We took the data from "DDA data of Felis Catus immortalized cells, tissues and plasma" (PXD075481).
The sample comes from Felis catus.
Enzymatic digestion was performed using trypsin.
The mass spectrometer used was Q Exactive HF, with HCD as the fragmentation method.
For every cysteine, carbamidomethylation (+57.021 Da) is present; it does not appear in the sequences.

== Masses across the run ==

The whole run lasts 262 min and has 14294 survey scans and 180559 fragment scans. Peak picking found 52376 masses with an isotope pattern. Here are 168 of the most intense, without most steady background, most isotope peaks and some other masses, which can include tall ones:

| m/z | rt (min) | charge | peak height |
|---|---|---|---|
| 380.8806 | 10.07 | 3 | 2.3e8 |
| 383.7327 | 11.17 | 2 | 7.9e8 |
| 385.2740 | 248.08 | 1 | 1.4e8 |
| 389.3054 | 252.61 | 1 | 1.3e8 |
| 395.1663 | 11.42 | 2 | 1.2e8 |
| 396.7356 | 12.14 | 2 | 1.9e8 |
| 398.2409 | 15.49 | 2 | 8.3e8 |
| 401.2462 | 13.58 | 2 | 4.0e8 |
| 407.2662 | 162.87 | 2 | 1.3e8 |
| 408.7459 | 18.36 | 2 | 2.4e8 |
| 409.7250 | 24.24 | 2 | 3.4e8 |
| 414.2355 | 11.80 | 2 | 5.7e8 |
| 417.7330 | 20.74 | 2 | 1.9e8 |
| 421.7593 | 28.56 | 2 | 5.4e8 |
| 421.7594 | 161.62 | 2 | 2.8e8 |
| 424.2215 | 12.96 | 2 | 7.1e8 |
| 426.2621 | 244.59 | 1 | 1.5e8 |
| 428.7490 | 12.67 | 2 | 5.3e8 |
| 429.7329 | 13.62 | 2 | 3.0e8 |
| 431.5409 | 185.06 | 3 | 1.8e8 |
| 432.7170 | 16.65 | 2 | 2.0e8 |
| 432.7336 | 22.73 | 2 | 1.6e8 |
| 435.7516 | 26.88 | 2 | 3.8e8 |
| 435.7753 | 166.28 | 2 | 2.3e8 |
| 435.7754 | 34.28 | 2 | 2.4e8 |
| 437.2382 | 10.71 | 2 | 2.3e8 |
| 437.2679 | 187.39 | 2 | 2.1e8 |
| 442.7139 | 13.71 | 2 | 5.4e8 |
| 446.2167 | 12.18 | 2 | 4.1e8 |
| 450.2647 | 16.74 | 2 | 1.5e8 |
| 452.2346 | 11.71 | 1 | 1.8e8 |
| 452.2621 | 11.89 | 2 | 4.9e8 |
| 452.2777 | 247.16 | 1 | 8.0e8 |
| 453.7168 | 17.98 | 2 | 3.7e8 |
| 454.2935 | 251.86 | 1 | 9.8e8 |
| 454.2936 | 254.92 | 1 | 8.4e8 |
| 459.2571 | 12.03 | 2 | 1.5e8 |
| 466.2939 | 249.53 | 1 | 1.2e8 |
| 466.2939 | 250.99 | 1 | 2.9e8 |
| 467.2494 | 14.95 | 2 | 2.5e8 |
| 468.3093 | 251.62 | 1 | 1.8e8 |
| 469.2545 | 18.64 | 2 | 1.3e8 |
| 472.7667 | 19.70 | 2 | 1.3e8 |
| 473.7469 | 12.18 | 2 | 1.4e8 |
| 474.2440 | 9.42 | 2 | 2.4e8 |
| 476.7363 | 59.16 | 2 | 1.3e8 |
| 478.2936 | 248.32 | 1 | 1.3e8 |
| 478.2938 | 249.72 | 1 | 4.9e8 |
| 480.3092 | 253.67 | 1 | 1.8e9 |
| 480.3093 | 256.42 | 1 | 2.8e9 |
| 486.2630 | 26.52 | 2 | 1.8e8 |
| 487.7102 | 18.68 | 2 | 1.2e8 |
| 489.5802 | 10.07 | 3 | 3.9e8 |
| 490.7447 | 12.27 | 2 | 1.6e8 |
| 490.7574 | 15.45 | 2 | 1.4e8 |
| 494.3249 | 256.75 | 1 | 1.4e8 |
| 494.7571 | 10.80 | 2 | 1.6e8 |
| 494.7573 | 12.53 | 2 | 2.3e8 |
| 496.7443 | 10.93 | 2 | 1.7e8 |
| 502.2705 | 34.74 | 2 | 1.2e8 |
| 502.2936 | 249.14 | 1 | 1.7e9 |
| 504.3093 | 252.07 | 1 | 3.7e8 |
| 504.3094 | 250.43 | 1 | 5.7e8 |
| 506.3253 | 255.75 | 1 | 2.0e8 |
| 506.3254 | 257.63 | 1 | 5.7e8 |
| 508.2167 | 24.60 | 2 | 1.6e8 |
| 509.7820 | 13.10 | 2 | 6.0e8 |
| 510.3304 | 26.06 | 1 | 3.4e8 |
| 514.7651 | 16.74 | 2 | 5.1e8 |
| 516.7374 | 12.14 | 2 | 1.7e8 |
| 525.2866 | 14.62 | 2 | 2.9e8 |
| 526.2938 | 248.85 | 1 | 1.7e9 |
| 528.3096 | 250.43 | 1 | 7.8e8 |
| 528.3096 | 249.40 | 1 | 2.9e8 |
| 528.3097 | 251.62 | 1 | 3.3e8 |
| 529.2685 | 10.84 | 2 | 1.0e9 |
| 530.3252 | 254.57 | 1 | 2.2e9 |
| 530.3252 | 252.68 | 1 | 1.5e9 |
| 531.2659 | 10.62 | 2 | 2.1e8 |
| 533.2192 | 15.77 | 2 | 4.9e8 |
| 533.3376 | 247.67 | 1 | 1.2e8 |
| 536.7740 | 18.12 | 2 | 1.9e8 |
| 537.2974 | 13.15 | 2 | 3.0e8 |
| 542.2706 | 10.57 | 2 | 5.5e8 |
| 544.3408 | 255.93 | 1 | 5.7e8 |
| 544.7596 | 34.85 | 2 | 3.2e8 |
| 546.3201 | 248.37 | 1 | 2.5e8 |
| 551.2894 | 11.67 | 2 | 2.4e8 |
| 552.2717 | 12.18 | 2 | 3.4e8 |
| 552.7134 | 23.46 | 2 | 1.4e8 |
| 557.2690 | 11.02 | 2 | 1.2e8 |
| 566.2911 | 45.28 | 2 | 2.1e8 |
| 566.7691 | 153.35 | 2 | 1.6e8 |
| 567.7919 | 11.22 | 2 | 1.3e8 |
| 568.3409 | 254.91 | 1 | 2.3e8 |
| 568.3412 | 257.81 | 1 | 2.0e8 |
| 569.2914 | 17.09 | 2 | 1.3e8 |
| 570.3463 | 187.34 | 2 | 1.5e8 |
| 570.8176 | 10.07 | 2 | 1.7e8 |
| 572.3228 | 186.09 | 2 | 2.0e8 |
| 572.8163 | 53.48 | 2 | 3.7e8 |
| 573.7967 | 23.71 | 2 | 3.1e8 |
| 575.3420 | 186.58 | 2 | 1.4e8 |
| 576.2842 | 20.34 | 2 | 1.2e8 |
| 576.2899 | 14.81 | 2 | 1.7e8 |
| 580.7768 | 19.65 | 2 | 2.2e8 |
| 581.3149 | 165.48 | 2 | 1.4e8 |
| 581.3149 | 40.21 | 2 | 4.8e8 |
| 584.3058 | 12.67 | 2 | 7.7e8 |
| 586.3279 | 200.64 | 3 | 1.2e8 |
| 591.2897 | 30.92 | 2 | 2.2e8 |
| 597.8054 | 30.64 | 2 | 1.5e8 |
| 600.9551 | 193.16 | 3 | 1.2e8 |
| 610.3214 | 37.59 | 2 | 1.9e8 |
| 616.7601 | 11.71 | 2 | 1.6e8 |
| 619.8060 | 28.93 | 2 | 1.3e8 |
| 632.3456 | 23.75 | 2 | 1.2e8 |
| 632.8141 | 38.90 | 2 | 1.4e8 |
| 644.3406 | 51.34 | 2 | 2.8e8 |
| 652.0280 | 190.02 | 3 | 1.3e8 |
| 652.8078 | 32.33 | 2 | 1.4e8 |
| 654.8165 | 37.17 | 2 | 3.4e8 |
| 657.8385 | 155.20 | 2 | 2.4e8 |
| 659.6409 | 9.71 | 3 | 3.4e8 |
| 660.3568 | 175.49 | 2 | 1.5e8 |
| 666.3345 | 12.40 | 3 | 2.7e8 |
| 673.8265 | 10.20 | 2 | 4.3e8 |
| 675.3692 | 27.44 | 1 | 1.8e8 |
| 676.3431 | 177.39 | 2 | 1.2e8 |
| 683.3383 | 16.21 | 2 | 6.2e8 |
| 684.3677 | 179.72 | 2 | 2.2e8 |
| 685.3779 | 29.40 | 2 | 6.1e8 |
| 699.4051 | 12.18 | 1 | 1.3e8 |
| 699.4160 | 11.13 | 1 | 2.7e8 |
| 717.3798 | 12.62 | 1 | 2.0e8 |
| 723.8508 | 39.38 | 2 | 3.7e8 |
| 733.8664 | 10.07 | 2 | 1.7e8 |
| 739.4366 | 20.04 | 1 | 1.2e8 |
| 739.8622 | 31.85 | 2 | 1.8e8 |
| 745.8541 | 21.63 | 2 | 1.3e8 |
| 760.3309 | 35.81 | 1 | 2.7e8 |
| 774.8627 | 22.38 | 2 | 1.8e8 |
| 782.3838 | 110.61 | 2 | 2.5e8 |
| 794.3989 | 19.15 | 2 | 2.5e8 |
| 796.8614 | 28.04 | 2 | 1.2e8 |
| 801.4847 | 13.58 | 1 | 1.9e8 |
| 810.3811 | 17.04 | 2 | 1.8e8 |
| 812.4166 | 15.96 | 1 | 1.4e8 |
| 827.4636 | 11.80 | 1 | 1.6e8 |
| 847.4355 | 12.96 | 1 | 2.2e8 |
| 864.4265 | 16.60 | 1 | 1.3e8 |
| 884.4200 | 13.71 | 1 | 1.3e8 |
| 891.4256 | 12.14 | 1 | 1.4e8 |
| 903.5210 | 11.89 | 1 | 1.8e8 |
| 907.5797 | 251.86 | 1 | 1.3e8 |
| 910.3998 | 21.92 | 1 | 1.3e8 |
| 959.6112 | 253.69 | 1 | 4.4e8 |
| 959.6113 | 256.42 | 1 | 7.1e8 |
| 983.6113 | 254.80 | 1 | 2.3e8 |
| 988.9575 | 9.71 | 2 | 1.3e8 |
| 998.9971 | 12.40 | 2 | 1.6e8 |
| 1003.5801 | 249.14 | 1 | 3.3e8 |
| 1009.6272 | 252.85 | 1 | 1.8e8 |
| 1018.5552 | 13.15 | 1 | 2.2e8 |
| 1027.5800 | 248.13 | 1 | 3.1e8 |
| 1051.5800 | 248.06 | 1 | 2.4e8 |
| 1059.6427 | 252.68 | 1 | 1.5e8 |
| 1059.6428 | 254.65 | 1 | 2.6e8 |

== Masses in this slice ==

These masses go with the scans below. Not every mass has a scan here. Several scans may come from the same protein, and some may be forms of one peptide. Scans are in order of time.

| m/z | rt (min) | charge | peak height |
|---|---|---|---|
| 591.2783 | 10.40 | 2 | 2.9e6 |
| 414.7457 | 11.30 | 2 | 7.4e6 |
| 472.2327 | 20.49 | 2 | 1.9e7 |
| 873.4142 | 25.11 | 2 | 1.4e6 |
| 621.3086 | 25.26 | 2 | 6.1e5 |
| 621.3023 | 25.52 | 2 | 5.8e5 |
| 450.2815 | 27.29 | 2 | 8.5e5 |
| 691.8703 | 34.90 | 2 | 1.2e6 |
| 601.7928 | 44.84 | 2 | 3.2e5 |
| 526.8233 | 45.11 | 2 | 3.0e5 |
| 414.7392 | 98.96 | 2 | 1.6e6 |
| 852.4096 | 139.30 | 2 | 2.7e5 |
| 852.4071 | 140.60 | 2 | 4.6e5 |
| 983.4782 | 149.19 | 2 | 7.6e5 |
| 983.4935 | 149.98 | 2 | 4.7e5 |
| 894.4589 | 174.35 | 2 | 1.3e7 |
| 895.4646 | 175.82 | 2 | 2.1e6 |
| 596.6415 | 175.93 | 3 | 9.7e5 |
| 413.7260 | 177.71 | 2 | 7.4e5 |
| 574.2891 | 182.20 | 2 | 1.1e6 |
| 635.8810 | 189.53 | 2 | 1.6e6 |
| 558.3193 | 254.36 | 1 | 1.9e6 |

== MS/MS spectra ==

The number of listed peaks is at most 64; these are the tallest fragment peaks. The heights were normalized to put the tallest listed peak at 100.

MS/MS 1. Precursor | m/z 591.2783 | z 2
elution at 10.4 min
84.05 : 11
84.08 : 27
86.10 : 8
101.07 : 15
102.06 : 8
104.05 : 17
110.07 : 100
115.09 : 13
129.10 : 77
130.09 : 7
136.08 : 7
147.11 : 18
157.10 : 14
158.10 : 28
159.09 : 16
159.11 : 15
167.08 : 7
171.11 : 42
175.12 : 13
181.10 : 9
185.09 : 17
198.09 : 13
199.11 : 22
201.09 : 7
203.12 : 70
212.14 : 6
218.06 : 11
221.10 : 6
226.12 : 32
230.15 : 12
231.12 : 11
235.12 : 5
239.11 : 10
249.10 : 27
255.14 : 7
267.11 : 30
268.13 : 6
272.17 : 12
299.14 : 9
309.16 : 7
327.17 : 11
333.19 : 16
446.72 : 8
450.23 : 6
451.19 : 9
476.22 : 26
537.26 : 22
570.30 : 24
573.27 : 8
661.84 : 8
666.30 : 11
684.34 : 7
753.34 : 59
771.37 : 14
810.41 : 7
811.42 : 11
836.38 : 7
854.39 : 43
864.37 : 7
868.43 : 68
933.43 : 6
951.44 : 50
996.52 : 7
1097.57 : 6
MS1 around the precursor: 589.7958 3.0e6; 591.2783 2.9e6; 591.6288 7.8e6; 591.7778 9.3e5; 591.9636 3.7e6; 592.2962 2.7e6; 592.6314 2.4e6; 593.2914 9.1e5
Fragment matches: 84.05 = immonium E-H2O, 102.06 = immonium E, 104.05 = immonium M, 175.12 = y1, 203.12 = a2, 231.12 = b2, 450.23 = y4, 476.22 = y9 2+, 537.26 = y5, 666.30 = y6, 753.34 = y7, 836.38 = y8-H2O, 854.39 = y8, 933.43 = y9-H2O, 951.44 = y9
Interpretation: MVPTSESSTSR (0.99)
Source protein: F-actin monooxygenase (MICAL3, A0ABI7YSB1)

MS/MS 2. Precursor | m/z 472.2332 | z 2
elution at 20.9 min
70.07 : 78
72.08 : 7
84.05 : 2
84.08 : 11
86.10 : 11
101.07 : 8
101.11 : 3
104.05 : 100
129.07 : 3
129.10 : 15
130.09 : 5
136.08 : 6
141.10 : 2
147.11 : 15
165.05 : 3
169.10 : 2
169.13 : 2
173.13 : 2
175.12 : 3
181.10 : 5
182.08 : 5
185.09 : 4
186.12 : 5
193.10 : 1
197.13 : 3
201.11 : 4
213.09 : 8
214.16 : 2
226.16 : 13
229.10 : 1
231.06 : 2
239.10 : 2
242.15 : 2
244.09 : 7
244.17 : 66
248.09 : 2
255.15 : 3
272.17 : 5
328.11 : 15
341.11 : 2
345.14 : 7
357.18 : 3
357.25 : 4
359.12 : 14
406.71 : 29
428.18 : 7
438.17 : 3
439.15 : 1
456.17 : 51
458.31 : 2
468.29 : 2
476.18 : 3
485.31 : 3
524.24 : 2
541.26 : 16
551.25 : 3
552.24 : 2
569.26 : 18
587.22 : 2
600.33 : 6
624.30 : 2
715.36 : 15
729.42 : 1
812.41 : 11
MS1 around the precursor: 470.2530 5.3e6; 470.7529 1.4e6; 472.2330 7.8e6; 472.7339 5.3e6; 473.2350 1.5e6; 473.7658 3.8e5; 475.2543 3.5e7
Fragment matches: 70.07 = immonium P, 84.05 = immonium Q-NH3, 84.08 = immonium K-NH3, 86.10 = immonium L/I, 101.07 = immonium Q, 101.11 = immonium K, 104.05 = immonium M, 129.10 = y1-H2O, 130.09 = y1-NH3, 147.11 = y1, 185.09 = PD-CO internal, 201.11 = a2, 213.09 = PD internal, 214.16 = QI-CO internal, 226.16 = y2-H2O, 229.10 = b2, 231.06 = DD internal, 242.15 = QI internal, 244.09 = DQ internal, 244.17 = y2, 328.11 = PDD internal, 357.18 = DQI internal, 357.25 = y3, 359.12 = DDQ internal, 406.71 = y7 2+, 456.17 = PDDQ internal, 468.29 = y4-NH3, 485.31 = y4, 569.26 = PDDQI internal, 587.22 = b5, 600.33 = y5, 715.36 = y6, 812.41 = y7
Interpretation: MPDDQIPK (0.99)
Source protein: ATP-dependent 6-phosphofructokinase (PFKP, A0ABI7YTJ9)

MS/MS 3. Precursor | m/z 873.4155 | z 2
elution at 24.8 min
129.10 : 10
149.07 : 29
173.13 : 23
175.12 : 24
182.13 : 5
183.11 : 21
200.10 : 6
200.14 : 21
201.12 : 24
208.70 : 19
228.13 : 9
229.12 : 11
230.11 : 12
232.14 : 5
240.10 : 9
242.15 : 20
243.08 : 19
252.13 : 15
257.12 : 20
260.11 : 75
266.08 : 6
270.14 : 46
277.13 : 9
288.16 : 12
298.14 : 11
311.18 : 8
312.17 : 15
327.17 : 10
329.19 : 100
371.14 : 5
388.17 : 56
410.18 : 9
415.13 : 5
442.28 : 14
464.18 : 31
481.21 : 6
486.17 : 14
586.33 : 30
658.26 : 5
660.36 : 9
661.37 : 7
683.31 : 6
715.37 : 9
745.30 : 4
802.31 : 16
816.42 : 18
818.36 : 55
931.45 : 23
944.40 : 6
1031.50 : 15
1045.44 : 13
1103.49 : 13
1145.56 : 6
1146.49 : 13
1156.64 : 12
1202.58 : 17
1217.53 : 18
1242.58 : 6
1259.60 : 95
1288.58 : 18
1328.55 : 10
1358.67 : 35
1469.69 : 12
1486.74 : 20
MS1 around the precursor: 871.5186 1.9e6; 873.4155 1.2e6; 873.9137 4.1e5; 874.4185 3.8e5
Fragment matches: 173.13 = SL-CO internal, 175.12 = y1, 183.11 = SL-H2O internal, 200.14 = QV-CO internal, 201.12 = SL internal, 228.13 = QV internal, 230.11 = QT internal, 232.14 = y2, 243.08 = b2-NH3, 257.12 = QQ internal, 260.11 = b2, 312.17 = y3-NH3, 329.19 = y3, 371.14 = b3-NH3, 388.17 = b3, 442.28 = y4, 586.33 = y6, 715.37 = y7, 816.42 = y8, 1031.50 = y10, 1145.56 = y11, 1202.58 = y12, 1217.53 = b12, 1242.58 = y13-NH3, 1259.60 = y13, 1358.67 = y14, 1469.69 = y15-NH3, 1486.74 = y15
Interpretation: MQQVGGNSQTEGSLPGR (0.99)
Source protein: Mitogen-activated protein kinase 8 interacting protein 3 (MAPK8IP3, A0ABI7WBU8)

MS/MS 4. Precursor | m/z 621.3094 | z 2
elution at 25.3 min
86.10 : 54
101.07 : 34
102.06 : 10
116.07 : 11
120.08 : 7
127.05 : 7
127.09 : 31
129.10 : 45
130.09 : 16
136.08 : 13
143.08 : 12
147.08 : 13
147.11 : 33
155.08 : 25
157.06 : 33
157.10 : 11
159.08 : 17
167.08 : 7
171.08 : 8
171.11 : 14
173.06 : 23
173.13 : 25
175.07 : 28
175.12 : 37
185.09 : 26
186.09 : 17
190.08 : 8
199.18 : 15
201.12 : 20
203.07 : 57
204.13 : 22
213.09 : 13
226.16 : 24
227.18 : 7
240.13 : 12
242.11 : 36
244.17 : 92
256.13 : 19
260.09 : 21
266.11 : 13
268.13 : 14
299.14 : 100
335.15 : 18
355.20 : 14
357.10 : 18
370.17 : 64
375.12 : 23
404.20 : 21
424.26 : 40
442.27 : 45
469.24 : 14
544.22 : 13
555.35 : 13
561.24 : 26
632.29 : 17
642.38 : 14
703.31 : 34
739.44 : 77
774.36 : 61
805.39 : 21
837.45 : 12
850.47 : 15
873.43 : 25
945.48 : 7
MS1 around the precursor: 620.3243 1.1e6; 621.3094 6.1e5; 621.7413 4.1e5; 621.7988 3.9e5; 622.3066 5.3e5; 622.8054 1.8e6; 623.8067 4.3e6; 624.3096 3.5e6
Fragment matches: 86.10 = immonium L/I, 101.07 = immonium Q, 129.10 = y1-H2O, 130.09 = y1-NH3, 147.11 = y1, 175.07 = a2, 203.07 = b2, 226.16 = y2-H2O, 244.17 = y2, 260.09 = b3, 357.10 = b4-H2O, 375.12 = b4, 424.26 = y4-H2O, 442.27 = y4, 555.35 = y5, 642.38 = y6, 739.44 = y7, 850.47 = y8-NH3
Interpretation: SDGDQPSLPTPK (0.99)
Source protein: F-actin monooxygenase (MICAL3, A0ABI7YSB1)

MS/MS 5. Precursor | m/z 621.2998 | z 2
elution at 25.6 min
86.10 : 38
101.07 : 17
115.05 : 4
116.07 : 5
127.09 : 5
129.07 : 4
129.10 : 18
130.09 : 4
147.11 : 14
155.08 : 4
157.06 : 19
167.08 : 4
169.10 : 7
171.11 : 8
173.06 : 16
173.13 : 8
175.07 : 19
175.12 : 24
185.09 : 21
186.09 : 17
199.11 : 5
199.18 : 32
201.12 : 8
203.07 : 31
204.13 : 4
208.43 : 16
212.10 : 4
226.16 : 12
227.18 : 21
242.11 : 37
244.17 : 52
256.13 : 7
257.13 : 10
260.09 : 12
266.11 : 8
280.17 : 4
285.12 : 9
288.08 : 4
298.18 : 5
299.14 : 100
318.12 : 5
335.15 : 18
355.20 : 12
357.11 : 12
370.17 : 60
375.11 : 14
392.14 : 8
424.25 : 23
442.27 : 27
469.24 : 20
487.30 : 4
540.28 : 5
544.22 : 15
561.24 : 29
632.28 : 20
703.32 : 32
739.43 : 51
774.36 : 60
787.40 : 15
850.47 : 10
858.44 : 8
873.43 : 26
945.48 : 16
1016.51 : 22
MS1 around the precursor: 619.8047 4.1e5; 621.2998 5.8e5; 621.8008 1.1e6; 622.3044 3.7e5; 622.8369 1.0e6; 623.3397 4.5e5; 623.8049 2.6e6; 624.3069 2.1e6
The same precursor as scan 4 and at about the same time. Shared peaks include that scan's b2, b3, b4, y1, y2, y4 and y7.
Fragment matches: 86.10 = immonium L/I, 101.07 = immonium Q, 129.10 = y1-H2O, 130.09 = y1-NH3, 147.11 = y1, 175.07 = a2, 203.07 = b2, 226.16 = y2-H2O, 244.17 = y2, 260.09 = b3, 280.17 = PSL-H2O internal, 288.08 = DGD internal, 298.18 = PSL internal, 357.11 = b4-H2O, 375.11 = b4, 424.25 = y4-H2O, 442.27 = y4, 739.43 = y7, 850.47 = y8-NH3
Interpretation: SDGDQPSLPTPK (0.99)
Source protein: F-actin monooxygenase (MICAL3, A0ABI7YSB1)

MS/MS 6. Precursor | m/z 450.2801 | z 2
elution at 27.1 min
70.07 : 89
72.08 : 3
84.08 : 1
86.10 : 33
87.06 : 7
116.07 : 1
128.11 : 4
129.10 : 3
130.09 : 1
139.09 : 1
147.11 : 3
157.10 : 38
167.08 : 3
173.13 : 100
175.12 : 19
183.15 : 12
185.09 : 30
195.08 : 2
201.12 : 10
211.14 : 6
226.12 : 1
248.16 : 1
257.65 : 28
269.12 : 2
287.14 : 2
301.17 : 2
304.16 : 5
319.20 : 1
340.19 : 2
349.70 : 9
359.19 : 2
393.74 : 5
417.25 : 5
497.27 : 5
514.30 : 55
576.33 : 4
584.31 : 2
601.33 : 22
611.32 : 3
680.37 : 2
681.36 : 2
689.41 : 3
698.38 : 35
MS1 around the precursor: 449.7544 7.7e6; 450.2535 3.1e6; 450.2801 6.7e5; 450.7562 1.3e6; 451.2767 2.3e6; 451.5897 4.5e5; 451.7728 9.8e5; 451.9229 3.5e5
Fragment matches: 70.07 = immonium P, 72.08 = immonium V, 84.08 = immonium K-NH3, 86.10 = immonium L/I, 129.10 = y1-H2O, 130.09 = y1-NH3, 147.11 = y1, 183.15 = a2, 201.12 = y4-NH3 2+, 211.14 = b2, 248.16 = y2, 319.20 = y3, 359.19 = SVAT internal, 393.74 = y8 2+, 576.33 = y6, 689.41 = y7
Interpretation: IPLASVATK (0.99)
Source protein: F-actin monooxygenase (MICAL3, A0ABI7YSB1)

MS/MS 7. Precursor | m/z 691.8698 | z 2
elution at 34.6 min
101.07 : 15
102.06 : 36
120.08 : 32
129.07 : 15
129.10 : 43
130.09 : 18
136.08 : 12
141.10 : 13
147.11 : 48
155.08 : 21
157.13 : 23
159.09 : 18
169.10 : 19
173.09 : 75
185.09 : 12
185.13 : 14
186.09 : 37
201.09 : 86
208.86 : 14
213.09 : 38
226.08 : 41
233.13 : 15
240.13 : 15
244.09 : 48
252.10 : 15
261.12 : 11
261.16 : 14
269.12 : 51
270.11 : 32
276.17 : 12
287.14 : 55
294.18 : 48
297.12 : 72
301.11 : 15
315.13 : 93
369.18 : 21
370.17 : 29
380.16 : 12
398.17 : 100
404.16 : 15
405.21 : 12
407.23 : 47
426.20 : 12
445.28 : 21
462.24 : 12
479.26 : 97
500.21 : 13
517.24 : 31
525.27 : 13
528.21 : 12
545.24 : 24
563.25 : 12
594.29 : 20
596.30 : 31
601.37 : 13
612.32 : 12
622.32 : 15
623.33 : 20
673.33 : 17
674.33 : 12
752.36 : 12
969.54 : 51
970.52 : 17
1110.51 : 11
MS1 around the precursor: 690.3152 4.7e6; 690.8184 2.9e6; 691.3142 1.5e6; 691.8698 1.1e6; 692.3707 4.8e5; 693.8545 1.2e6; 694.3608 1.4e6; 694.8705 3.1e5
Fragment matches: 102.06 = a1, 129.10 = y1-H2O, 130.09 = y1-NH3, 147.11 = y1, 226.08 = b2-H2O, 240.13 = PAA internal, 244.09 = b2, 261.16 = y2, 287.14 = a3, 297.12 = b3-H2O, 315.13 = b3, 369.18 = PAAE internal, 426.20 = PAAEG internal, 445.28 = y4, 525.27 = PAAEGV internal, 601.37 = y6, 969.54 = y10
Interpretation: ENAVPAAEGVAINK (0.99)
Source protein: TSC22 domain family protein 1 (TSC22D1, A0ABI7XXF8)

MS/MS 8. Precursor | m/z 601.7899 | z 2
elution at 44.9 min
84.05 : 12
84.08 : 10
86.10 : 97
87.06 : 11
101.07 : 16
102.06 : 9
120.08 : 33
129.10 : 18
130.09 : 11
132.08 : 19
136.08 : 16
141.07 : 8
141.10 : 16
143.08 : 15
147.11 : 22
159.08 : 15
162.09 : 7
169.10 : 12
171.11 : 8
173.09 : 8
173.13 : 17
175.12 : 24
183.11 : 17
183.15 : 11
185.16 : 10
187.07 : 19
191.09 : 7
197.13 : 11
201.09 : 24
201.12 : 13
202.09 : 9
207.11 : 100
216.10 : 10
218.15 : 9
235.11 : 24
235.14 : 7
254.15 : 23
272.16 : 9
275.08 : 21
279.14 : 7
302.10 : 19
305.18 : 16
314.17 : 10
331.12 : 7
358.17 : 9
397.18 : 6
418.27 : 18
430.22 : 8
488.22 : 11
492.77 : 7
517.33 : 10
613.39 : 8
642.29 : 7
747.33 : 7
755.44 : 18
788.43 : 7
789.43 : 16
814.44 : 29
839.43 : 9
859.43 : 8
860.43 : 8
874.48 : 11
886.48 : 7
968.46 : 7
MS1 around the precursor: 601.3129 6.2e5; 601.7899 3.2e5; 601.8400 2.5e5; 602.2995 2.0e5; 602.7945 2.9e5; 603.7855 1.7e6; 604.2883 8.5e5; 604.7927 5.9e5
Fragment matches: 84.05 = immonium E-H2O, 84.08 = immonium K-NH3, 86.10 = immonium L/I, 87.06 = immonium N, 102.06 = immonium E, 120.08 = immonium F, 129.10 = y1-H2O, 130.09 = y1-NH3, 136.08 = immonium Y, 147.11 = y1, 207.11 = a2, 235.11 = b2, 331.12 = ESN internal, 839.43 = y7, 968.46 = y8
Interpretation: SFESNLNTYK (0.90)
Source protein: ATP-dependent 6-phosphofructokinase (PFKP, A0ABI7YTJ9)

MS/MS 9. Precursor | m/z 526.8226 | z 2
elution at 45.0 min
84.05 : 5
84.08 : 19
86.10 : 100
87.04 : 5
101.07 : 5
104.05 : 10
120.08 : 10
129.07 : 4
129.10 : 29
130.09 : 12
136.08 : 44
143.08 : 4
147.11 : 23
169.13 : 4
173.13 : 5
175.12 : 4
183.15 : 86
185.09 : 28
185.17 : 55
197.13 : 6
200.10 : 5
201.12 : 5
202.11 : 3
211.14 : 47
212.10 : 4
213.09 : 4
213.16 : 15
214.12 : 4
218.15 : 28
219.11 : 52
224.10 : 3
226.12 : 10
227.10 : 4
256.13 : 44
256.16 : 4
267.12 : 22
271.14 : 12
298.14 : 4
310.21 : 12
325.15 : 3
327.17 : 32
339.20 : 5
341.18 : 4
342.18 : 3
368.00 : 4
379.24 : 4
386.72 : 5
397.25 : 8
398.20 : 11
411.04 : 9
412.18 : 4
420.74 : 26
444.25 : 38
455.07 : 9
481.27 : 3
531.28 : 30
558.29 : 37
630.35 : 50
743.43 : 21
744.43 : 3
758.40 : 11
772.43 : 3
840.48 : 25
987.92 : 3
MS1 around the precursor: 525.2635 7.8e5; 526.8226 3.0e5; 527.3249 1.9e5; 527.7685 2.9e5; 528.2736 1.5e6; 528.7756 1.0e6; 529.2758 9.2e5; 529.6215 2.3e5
Fragment matches: 84.05 = immonium E-H2O, 84.08 = immonium K-NH3, 86.10 = immonium L/I, 129.10 = y1-H2O, 130.09 = y1-NH3, 147.11 = y1, 183.15 = LP-CO internal, 185.09 = SP internal, 185.17 = a2, 201.12 = y2-NH3, 211.14 = LP internal, 213.16 = b2, 218.15 = y2, 227.10 = PE internal, 298.14 = PEA internal, 310.21 = b3, 397.25 = PLVS internal, 420.74 = y8 2+, 444.25 = y4, 531.28 = y5, 630.35 = y6, 743.43 = y7, 840.48 = y8
Interpretation: VLPLVSPEAK (0.99)
Source protein: F-actin monooxygenase (MICAL3, A0ABI7YSB1)

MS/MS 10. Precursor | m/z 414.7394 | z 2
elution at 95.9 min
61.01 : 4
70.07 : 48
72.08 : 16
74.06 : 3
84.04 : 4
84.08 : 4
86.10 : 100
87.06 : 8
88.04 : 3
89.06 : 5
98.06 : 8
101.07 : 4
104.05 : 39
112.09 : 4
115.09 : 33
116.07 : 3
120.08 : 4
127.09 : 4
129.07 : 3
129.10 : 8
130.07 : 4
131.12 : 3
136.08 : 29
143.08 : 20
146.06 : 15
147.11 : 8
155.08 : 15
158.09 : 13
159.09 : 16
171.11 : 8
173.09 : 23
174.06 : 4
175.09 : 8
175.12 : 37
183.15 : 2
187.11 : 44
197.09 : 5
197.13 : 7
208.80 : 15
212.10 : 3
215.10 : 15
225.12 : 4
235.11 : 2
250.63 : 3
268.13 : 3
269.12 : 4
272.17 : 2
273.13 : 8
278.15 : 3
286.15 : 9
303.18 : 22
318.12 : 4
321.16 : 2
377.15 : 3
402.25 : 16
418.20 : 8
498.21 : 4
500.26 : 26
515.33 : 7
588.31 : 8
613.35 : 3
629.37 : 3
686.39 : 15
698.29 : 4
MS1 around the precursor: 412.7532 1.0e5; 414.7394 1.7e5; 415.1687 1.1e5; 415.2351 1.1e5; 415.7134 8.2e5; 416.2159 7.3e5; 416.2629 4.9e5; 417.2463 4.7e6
Fragment matches: 72.08 = immonium V, 84.04 = immonium Q-NH3, 86.10 = immonium L/I, 87.06 = immonium N, 101.07 = immonium Q, 112.09 = immonium R-NH3, 115.09 = a2, 143.08 = b2, 158.09 = y1-NH3, 175.12 = y1, 286.15 = y2-NH3, 303.18 = y2, 402.25 = y3, 515.33 = y4, 629.37 = y5, 686.39 = y6
Interpretation: AAGNLVQR (0.99)
Source protein: ATP-dependent 6-phosphofructokinase (PFKP, A0ABI7YTJ9)

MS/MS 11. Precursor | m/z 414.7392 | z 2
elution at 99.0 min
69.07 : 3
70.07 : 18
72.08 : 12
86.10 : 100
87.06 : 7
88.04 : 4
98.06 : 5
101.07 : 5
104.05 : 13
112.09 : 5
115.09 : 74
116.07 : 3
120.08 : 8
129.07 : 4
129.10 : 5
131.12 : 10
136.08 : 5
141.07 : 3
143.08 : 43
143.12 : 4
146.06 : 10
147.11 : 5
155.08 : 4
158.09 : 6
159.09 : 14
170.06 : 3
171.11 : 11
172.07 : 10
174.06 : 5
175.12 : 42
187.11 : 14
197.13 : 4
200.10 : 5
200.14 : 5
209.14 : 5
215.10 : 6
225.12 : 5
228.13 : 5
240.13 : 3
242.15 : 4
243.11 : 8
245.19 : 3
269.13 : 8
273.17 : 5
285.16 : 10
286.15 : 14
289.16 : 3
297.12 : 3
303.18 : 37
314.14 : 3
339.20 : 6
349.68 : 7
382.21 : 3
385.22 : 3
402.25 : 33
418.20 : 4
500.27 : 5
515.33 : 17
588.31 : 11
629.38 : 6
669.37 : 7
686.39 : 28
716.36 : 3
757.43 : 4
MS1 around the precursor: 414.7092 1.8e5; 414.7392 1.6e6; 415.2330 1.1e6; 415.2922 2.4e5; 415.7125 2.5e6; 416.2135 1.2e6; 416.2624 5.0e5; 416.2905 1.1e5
Same precursor as scan 10, but 3 min later. The peaks in common include scan 10's b2, y1, y2, y3, y4, y5 and y6.
Fragment matches: 72.08 = immonium V, 86.10 = immonium L/I, 87.06 = immonium N, 101.07 = immonium Q, 112.09 = immonium R-NH3, 115.09 = a2, 129.07 = AG internal, 143.08 = b2, 158.09 = y1-NH3, 172.07 = GN internal, 175.12 = y1, 200.10 = b3, 200.14 = NL-CO internal, 228.13 = NL internal, 243.11 = AGN internal, 285.16 = GNL internal, 286.15 = y2-NH3, 297.12 = b4-NH3, 303.18 = y2, 314.14 = b4, 385.22 = y3-NH3, 402.25 = y3, 515.33 = y4, 629.38 = y5, 669.37 = y6-NH3, 686.39 = y6, 757.43 = y7
Interpretation: AAGNLVQR (0.99)
Source protein: ATP-dependent 6-phosphofructokinase (PFKP, A0ABI7YTJ9)

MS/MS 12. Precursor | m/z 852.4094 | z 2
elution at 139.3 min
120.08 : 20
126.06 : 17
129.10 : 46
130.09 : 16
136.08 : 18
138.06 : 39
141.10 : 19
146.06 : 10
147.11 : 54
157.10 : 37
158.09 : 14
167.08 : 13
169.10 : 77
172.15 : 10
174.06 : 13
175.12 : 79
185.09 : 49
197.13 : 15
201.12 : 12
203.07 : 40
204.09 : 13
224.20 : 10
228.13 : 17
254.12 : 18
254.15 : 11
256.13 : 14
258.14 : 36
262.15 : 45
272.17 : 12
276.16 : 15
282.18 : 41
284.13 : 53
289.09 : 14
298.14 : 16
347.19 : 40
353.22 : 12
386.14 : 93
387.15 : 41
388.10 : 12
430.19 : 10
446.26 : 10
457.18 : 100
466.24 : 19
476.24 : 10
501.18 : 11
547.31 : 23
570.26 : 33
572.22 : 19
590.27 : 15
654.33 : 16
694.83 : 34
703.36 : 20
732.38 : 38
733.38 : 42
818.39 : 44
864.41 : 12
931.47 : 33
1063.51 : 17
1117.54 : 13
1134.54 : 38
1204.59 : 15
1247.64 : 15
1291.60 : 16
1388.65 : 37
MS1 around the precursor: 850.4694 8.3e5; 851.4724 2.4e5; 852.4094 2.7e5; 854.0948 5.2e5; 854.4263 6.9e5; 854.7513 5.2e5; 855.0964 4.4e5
Fragment matches: 129.10 = y1-H2O, 130.09 = y1-NH3, 147.11 = y1, 203.07 = b2, 258.14 = y2-H2O, 276.16 = y2, 298.14 = b3-H2O, 387.15 = PSSD internal, 466.24 = y8 2+, 476.24 = y4, 590.27 = y5, 694.83 = y13 2+, 703.36 = y6, 818.39 = y7, 931.47 = y8, 1117.54 = y10, 1204.59 = y11, 1291.60 = y12, 1388.65 = y13
Interpretation: DSLPSSDALDLNAEEK (0.99)
Source protein: F-actin monooxygenase (MICAL3, A0ABI7YSB1)

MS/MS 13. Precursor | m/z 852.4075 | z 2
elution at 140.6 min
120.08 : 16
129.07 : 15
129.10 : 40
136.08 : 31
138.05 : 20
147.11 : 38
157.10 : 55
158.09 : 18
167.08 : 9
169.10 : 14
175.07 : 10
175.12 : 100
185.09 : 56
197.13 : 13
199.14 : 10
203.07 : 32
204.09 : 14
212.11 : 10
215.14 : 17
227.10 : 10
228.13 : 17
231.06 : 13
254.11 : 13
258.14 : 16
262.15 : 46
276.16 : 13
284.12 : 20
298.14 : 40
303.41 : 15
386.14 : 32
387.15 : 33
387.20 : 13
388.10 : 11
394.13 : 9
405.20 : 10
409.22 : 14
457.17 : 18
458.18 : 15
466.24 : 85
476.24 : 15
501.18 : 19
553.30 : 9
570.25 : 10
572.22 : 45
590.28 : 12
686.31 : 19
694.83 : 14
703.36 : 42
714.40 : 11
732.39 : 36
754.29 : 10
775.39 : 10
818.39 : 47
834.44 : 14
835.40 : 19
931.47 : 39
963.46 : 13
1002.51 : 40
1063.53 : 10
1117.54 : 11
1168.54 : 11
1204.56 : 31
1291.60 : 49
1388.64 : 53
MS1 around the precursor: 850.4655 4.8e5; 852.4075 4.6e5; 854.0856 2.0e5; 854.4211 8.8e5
Same precursor as scan 12. Recurring here: scan 12's y7, y8, y8 2+, y10, y11, y12, y13 and y13 2+.
Fragment matches: 129.10 = y1-H2O, 147.11 = y1, 175.07 = a2, 203.07 = b2, 258.14 = y2-H2O, 276.16 = y2, 298.14 = b3-H2O, 405.20 = y3, 458.18 = PSSDA internal, 466.24 = y8 2+, 476.24 = y4, 590.28 = y5, 686.31 = y13-NH3 2+, 694.83 = y13 2+, 703.36 = y6, 818.39 = y7, 931.47 = y8, 1002.51 = y9, 1117.54 = y10, 1204.56 = y11, 1291.60 = y12, 1388.64 = y13
Interpretation: DSLPSSDALDLNAEEK (0.99)
Source protein: F-actin monooxygenase (MICAL3, A0ABI7YSB1)

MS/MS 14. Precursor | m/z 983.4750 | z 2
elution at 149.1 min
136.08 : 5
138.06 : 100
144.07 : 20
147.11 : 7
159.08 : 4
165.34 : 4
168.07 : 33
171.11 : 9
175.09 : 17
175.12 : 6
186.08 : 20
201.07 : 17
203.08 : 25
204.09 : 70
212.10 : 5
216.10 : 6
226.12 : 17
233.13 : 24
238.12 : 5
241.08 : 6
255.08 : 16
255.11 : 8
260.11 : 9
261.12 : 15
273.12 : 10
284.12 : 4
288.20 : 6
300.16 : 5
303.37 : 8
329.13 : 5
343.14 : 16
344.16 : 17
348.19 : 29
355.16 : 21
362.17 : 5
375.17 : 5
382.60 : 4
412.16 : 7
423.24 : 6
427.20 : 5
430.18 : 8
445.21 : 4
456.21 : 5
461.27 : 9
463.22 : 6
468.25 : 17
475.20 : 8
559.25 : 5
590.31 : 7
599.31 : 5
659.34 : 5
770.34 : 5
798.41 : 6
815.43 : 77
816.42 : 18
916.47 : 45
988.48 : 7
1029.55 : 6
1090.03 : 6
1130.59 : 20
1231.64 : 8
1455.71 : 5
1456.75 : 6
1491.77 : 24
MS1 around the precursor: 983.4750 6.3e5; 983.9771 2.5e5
Fragment matches: 136.08 = immonium Y, 147.11 = y1, 175.09 = a2, 203.08 = b2, 255.11 = GTN-H2O internal, 260.11 = b3, 273.12 = GTN internal, 343.14 = b4-H2O, 344.16 = AGTN internal, 348.19 = y3, 355.16 = PQE internal, 362.17 = PYT internal, 375.17 = NPY internal, 456.21 = TPQE internal, 461.27 = y4, 463.22 = PYTT internal, 468.25 = PQEI internal, 475.20 = b5, 590.31 = y5, 798.41 = y7-NH3, 815.43 = y7, 916.47 = y8, 1029.55 = y9, 1130.59 = y10, 1231.64 = y11, 1491.77 = y13
Interpretation: MAGTNPYTTITPQEINSK (0.99)
Source protein: Actinin alpha 1 (ACTN1, A0ABI8ADT8)

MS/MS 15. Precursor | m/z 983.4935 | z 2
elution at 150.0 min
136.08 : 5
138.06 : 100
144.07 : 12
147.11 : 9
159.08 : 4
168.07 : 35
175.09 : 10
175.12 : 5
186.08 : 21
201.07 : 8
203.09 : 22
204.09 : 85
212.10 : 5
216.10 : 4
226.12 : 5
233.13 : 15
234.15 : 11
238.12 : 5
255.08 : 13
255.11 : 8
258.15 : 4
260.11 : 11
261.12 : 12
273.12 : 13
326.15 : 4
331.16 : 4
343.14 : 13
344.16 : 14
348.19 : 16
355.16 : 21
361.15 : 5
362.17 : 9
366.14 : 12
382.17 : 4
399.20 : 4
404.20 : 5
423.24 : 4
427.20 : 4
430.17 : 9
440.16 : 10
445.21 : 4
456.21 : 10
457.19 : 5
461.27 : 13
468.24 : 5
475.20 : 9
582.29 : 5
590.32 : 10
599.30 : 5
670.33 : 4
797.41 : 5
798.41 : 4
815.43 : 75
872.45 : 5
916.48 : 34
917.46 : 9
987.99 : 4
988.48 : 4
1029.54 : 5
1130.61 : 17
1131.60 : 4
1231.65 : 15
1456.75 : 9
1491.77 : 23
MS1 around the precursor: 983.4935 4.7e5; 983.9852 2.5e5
Same precursor as scan 14. The peaks in common include that scan's y4, y5, y7, y8, y9, y10, y11 and y13.
Fragment matches: 136.08 = immonium Y, 147.11 = y1, 175.09 = a2, 203.09 = b2, 234.15 = y2, 255.11 = GTN-H2O internal, 260.11 = b3, 273.12 = GTN internal, 331.16 = y3-NH3, 343.14 = b4-H2O, 344.16 = AGTN internal, 348.19 = y3, 355.16 = PQE internal, 361.15 = b4, 362.17 = PYT internal, 456.21 = TPQE internal, 457.19 = b5-H2O, 461.27 = y4, 468.24 = PQEI internal, 475.20 = b5, 582.29 = PQEIN internal, 590.32 = y5, 797.41 = y7-H2O, 798.41 = y7-NH3, 815.43 = y7, 916.48 = y8, 1029.54 = y9, 1130.61 = y10, 1231.65 = y11, 1491.77 = y13
Interpretation: MAGTNPYTTITPQEINSK (0.99)
Source protein: Actinin alpha 1 (ACTN1, A0ABI8ADT8)

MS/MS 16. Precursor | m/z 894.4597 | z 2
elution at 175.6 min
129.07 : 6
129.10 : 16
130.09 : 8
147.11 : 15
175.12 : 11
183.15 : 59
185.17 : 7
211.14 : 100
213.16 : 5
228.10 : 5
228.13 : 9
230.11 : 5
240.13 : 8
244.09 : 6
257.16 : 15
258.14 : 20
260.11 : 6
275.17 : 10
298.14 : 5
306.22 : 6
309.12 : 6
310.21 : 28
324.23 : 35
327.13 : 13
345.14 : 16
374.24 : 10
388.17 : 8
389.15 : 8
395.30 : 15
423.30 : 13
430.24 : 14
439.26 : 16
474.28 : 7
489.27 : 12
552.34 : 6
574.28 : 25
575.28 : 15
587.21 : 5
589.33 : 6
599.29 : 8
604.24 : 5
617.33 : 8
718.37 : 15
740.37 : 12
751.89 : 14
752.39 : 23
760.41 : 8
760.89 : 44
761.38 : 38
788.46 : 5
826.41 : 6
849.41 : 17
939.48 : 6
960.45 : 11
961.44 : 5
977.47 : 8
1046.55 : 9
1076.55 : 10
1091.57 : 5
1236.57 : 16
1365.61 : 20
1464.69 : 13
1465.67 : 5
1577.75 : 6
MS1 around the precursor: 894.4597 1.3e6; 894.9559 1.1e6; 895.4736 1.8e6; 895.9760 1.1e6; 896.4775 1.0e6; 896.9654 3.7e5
Fragment matches: 129.10 = y1-H2O, 130.09 = y1-NH3, 147.11 = y1, 183.15 = a2, 185.17 = LV-CO internal, 211.14 = b2, 213.16 = LV internal, 228.13 = VQ internal, 230.11 = TQ internal, 244.09 = QD internal, 257.16 = y2-H2O, 258.14 = y2-NH3, 260.11 = CV internal, 275.17 = y2, 306.22 = b3-H2O, 310.21 = PLV internal, 324.23 = b3, 327.13 = TQD-H2O internal, 345.14 = TQD internal, 374.24 = y3, 388.17 = CVQ internal, 389.15 = VEC internal, 395.30 = a4, 423.30 = b4, 439.26 = PLVE internal, 489.27 = y4, 552.34 = b5, 599.29 = PLVEC internal, 617.33 = y5, 718.37 = y6, 849.41 = y7, 960.45 = y8-NH3, 977.47 = y8, 1076.55 = y9, 1236.57 = y10, 1365.61 = y11, 1464.69 = y12
Interpretation: LPLVECVQMTQDVQK (0.99)
Source protein: ATP-dependent 6-phosphofructokinase (PFKP, A0ABI7YTJ9)

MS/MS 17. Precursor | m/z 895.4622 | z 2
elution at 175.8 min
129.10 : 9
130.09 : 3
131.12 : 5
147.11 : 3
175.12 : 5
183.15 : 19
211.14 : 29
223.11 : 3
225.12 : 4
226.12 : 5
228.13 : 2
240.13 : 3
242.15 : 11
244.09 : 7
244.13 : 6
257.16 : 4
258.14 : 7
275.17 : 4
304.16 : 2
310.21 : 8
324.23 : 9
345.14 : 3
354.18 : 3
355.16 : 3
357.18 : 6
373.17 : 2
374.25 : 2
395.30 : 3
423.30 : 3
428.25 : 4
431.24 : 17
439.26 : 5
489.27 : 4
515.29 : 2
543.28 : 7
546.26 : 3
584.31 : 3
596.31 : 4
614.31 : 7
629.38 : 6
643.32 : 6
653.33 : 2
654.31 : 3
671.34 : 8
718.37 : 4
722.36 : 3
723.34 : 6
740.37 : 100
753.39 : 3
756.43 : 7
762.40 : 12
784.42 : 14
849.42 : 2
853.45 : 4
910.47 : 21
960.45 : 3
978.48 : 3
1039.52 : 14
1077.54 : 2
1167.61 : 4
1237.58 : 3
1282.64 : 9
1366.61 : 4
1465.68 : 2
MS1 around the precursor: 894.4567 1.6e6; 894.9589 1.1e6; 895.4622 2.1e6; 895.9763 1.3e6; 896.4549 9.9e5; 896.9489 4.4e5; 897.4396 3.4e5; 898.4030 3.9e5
Fragment matches: 129.10 = y1-H2O, 130.09 = y1-NH3, 147.11 = y1, 183.15 = a2, 211.14 = b2, 257.16 = y2-H2O, 258.14 = y2-NH3, 275.17 = y2, 310.21 = PLV internal, 324.23 = b3, 345.14 = TQD internal, 374.25 = y3, 395.30 = a4, 423.30 = b4, 439.26 = PLVE internal, 489.27 = y4, 718.37 = y6, 849.42 = y7, 960.45 = y8-H2O, 978.48 = y8, 1077.54 = y9, 1237.58 = y10, 1282.64 = b11-H2O, 1366.61 = y11, 1465.68 = y12
Interpretation: LPLVECVQ[Deamidated]MTQDVQK picked at isotope +1 (0.90)
Source protein: ATP-dependent 6-phosphofructokinase (PFKP, A0ABI7YTJ9)

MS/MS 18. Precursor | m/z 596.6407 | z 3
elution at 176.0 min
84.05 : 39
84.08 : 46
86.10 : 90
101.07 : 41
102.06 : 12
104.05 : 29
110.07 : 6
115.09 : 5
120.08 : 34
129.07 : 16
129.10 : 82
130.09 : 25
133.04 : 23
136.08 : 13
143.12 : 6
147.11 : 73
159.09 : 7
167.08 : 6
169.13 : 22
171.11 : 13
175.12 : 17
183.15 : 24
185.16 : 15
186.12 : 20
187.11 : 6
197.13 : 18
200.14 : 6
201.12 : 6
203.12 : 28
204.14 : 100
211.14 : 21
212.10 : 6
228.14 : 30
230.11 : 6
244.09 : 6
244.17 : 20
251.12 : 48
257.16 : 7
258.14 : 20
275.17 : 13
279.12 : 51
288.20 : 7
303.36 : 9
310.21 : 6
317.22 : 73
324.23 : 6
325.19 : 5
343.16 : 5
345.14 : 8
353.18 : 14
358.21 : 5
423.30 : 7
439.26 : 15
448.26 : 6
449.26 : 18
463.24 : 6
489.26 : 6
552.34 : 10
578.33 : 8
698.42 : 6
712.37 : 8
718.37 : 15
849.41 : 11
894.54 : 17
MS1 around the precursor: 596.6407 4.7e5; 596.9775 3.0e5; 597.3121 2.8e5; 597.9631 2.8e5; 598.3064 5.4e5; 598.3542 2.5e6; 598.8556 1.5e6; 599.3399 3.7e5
Same neutral mass as scan 16, in a different charge state and at about the same time. Recurring here: scan 16's b3, b4, b5, y1, y2, y4, y6 and y7.
Fragment matches: 84.05 = immonium E-H2O, 84.08 = immonium K-NH3, 86.10 = immonium L/I, 101.07 = immonium Q, 102.06 = immonium E, 104.05 = immonium M, 129.10 = y1-H2O, 130.09 = y1-NH3, 133.04 = immonium C(cam), 147.11 = y1, 183.15 = a2, 211.14 = b2, 257.16 = y2-H2O, 258.14 = y2-NH3, 275.17 = y2, 310.21 = PLV internal, 324.23 = b3, 343.16 = QDV internal, 345.14 = TQD internal, 423.30 = b4, 439.26 = PLVE internal, 489.26 = y4, 552.34 = b5, 712.37 = b6, 718.37 = y6, 849.41 = y7
Interpretation: LPLVECVQMTQDVQK (0.99)
Source protein: ATP-dependent 6-phosphofructokinase (PFKP, A0ABI7YTJ9)

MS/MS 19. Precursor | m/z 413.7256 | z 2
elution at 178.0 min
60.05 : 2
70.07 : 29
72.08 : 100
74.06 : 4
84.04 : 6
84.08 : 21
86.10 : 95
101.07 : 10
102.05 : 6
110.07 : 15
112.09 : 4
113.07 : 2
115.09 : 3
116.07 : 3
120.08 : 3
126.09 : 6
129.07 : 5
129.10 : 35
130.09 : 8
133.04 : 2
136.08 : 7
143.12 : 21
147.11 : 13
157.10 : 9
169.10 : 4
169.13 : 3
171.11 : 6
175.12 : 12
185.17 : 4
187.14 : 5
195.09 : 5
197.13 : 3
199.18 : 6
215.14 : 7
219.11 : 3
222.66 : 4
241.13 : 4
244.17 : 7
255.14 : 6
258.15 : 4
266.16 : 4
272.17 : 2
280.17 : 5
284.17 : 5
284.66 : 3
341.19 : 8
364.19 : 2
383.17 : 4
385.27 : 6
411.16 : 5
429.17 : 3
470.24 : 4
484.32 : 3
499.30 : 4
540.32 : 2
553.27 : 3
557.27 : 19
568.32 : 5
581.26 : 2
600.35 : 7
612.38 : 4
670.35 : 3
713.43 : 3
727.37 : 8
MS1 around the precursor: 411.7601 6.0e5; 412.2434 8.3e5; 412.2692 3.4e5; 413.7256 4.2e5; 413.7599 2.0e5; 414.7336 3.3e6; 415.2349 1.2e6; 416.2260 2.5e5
Fragment matches: 60.05 = immonium S, 72.08 = immonium V, 84.04 = immonium E-H2O, 84.08 = immonium K-NH3, 86.10 = immonium L/I, 102.05 = immonium E, 110.07 = immonium H, 129.10 = a2, 130.09 = y1-NH3, 143.12 = GI-CO internal, 147.11 = y1, 157.10 = b2, 171.11 = GI internal, 195.09 = GH internal, 258.15 = GIS internal, 266.16 = y2-H2O, 284.17 = y2, 341.19 = y3, 364.19 = y7 2+, 411.16 = SEGH internal, 470.24 = y4, 557.27 = y5, 670.35 = y6, 727.37 = y7
Interpretation: VGISEGHK (0.99)
Source protein: ATP-dependent 6-phosphofructokinase (PFKP, A0ABI7YTJ9)

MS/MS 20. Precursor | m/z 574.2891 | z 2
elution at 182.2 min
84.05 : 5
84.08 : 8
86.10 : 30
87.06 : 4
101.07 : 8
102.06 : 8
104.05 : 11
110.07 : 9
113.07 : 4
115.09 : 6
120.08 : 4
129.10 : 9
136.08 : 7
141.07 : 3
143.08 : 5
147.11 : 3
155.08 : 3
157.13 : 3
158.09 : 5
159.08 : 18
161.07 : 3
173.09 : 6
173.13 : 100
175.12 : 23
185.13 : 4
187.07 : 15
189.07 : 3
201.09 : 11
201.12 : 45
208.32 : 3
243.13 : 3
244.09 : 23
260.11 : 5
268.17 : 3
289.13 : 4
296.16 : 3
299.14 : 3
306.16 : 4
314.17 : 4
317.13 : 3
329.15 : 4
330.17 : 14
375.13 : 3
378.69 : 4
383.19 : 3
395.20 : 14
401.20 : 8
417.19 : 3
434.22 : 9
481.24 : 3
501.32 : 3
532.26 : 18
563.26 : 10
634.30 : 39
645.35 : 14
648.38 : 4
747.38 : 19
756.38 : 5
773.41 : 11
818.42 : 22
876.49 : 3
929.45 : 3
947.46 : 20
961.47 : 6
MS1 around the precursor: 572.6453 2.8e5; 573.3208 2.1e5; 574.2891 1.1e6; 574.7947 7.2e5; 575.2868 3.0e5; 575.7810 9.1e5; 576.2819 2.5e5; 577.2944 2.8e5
Fragment matches: 84.05 = immonium E-H2O, 86.10 = immonium L/I, 101.07 = immonium Q, 102.06 = immonium E, 104.05 = immonium M, 157.13 = AI-CO internal, 158.09 = y1-NH3, 173.09 = EA-CO internal, 173.13 = a2, 175.12 = y1, 185.13 = AI internal, 201.09 = EA internal, 201.12 = b2, 243.13 = LE internal, 260.11 = QM internal, 289.13 = y2-NH3, 296.16 = LEA-H2O internal, 306.16 = y2, 314.17 = LEA internal, 329.15 = AEQ internal, 330.17 = b3, 383.19 = b4-H2O, 401.20 = b4, 417.19 = y3-NH3, 434.22 = y3, 563.26 = y4, 634.30 = y5, 747.38 = y6, 818.42 = y7, 929.45 = y8-H2O, 947.46 = y8
Interpretation: SLEAIAEQMR (0.99)
Source protein: ATP-dependent 6-phosphofructokinase (PFKP, A0ABI7YTJ9)

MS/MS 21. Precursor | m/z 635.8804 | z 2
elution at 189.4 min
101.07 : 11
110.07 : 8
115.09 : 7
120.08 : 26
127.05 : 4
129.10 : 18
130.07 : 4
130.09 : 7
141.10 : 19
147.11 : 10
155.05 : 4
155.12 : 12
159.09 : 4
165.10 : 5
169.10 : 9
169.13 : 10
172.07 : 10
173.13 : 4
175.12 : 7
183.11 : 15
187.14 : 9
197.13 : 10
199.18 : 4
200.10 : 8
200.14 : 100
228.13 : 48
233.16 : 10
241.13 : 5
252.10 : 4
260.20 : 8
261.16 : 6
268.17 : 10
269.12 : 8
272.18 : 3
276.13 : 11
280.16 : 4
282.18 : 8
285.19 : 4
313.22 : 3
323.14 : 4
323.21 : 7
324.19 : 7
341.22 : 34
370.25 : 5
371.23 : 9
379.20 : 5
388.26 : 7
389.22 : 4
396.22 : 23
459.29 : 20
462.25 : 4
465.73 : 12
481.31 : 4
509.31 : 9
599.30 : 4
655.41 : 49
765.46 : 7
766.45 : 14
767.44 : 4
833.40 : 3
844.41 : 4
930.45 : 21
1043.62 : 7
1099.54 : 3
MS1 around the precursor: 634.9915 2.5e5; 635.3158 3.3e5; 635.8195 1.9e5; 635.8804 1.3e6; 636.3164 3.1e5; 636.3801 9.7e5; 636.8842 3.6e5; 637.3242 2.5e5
Fragment matches: 101.07 = immonium Q, 120.08 = immonium F, 129.10 = y1-H2O, 130.09 = y1-NH3, 147.11 = y1, 169.13 = PV-CO internal, 197.13 = PV internal, 200.10 = AQ internal, 200.14 = a2, 228.13 = b2, 233.16 = LF-CO internal, 260.20 = y2, 261.16 = LF internal, 268.17 = PVA internal, 276.13 = FQ internal, 313.22 = a3, 323.21 = b3-H2O, 324.19 = b3-NH3, 341.22 = b3, 370.25 = y3-H2O, 371.23 = y3-NH3, 388.26 = y3, 389.22 = LFQ internal, 396.22 = QPVA internal, 459.29 = y4, 509.31 = PVAQL internal, 655.41 = y6, 766.45 = y7-NH3, 1043.62 = y9
Interpretation: NLLFQPVAQLK (0.99)
Source protein: ATP-dependent 6-phosphofructokinase (PFKP, A0ABI7YTJ9)

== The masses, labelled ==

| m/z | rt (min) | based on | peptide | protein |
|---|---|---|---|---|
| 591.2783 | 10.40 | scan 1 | MVPTSESSTSR | MICAL3 |
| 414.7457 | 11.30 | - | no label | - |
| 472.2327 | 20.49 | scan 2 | MPDDQIPK | PFKP |
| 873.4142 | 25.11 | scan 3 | MQQVGGNSQTEGSLPGR | MAPK8IP3 |
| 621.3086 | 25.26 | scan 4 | SDGDQPSLPTPK | MICAL3 |
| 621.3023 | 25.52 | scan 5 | SDGDQPSLPTPK | MICAL3 |
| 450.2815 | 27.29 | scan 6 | IPLASVATK | MICAL3 |
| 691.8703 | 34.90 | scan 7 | ENAVPAAEGVAINK | TSC22D1 |
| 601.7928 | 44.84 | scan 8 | SFESNLNTYK | PFKP |
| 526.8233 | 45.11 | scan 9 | VLPLVSPEAK | MICAL3 |
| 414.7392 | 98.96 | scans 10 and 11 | AAGNLVQR | PFKP |
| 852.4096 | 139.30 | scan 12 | DSLPSSDALDLNAEEK | MICAL3 |
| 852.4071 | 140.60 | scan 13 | DSLPSSDALDLNAEEK | MICAL3 |
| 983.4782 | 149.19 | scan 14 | MAGTNPYTTITPQEINSK | ACTN1 |
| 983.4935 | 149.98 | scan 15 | MAGTNPYTTITPQEINSK | ACTN1 |
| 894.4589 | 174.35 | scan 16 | LPLVECVQMTQDVQK | PFKP |
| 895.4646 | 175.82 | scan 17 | LPLVECVQ[Deamidated]MTQDVQK picked at isotope +1 | PFKP |
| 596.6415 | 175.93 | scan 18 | LPLVECVQMTQDVQK | PFKP |
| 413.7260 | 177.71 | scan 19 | VGISEGHK | PFKP |
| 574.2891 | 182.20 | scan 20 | SLEAIAEQMR | PFKP |
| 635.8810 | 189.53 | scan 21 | NLLFQPVAQLK | PFKP |
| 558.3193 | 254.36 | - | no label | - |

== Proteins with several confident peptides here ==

- Scans 1, 4, 5, 6, 9, 12 and 13: 5 peptides of F-actin monooxygenase (MICAL3, A0ABI7YSB1). These scans cover residues 625-640, 1235-1245, 1385-1393, 1598-1609 and 1791-1800 of its 2239 residues.
- Scans 2, 8, 10, 11, 16, 17, 18, 19, 20 and 21: 7 peptides of ATP-dependent 6-phosphofructokinase (PFKP, A0ABI7YTJ9). These scans cover residues 242-249, 487-501, 518-527, 533-540, 567-574, 619-628 and 909-919 of its 973 residues.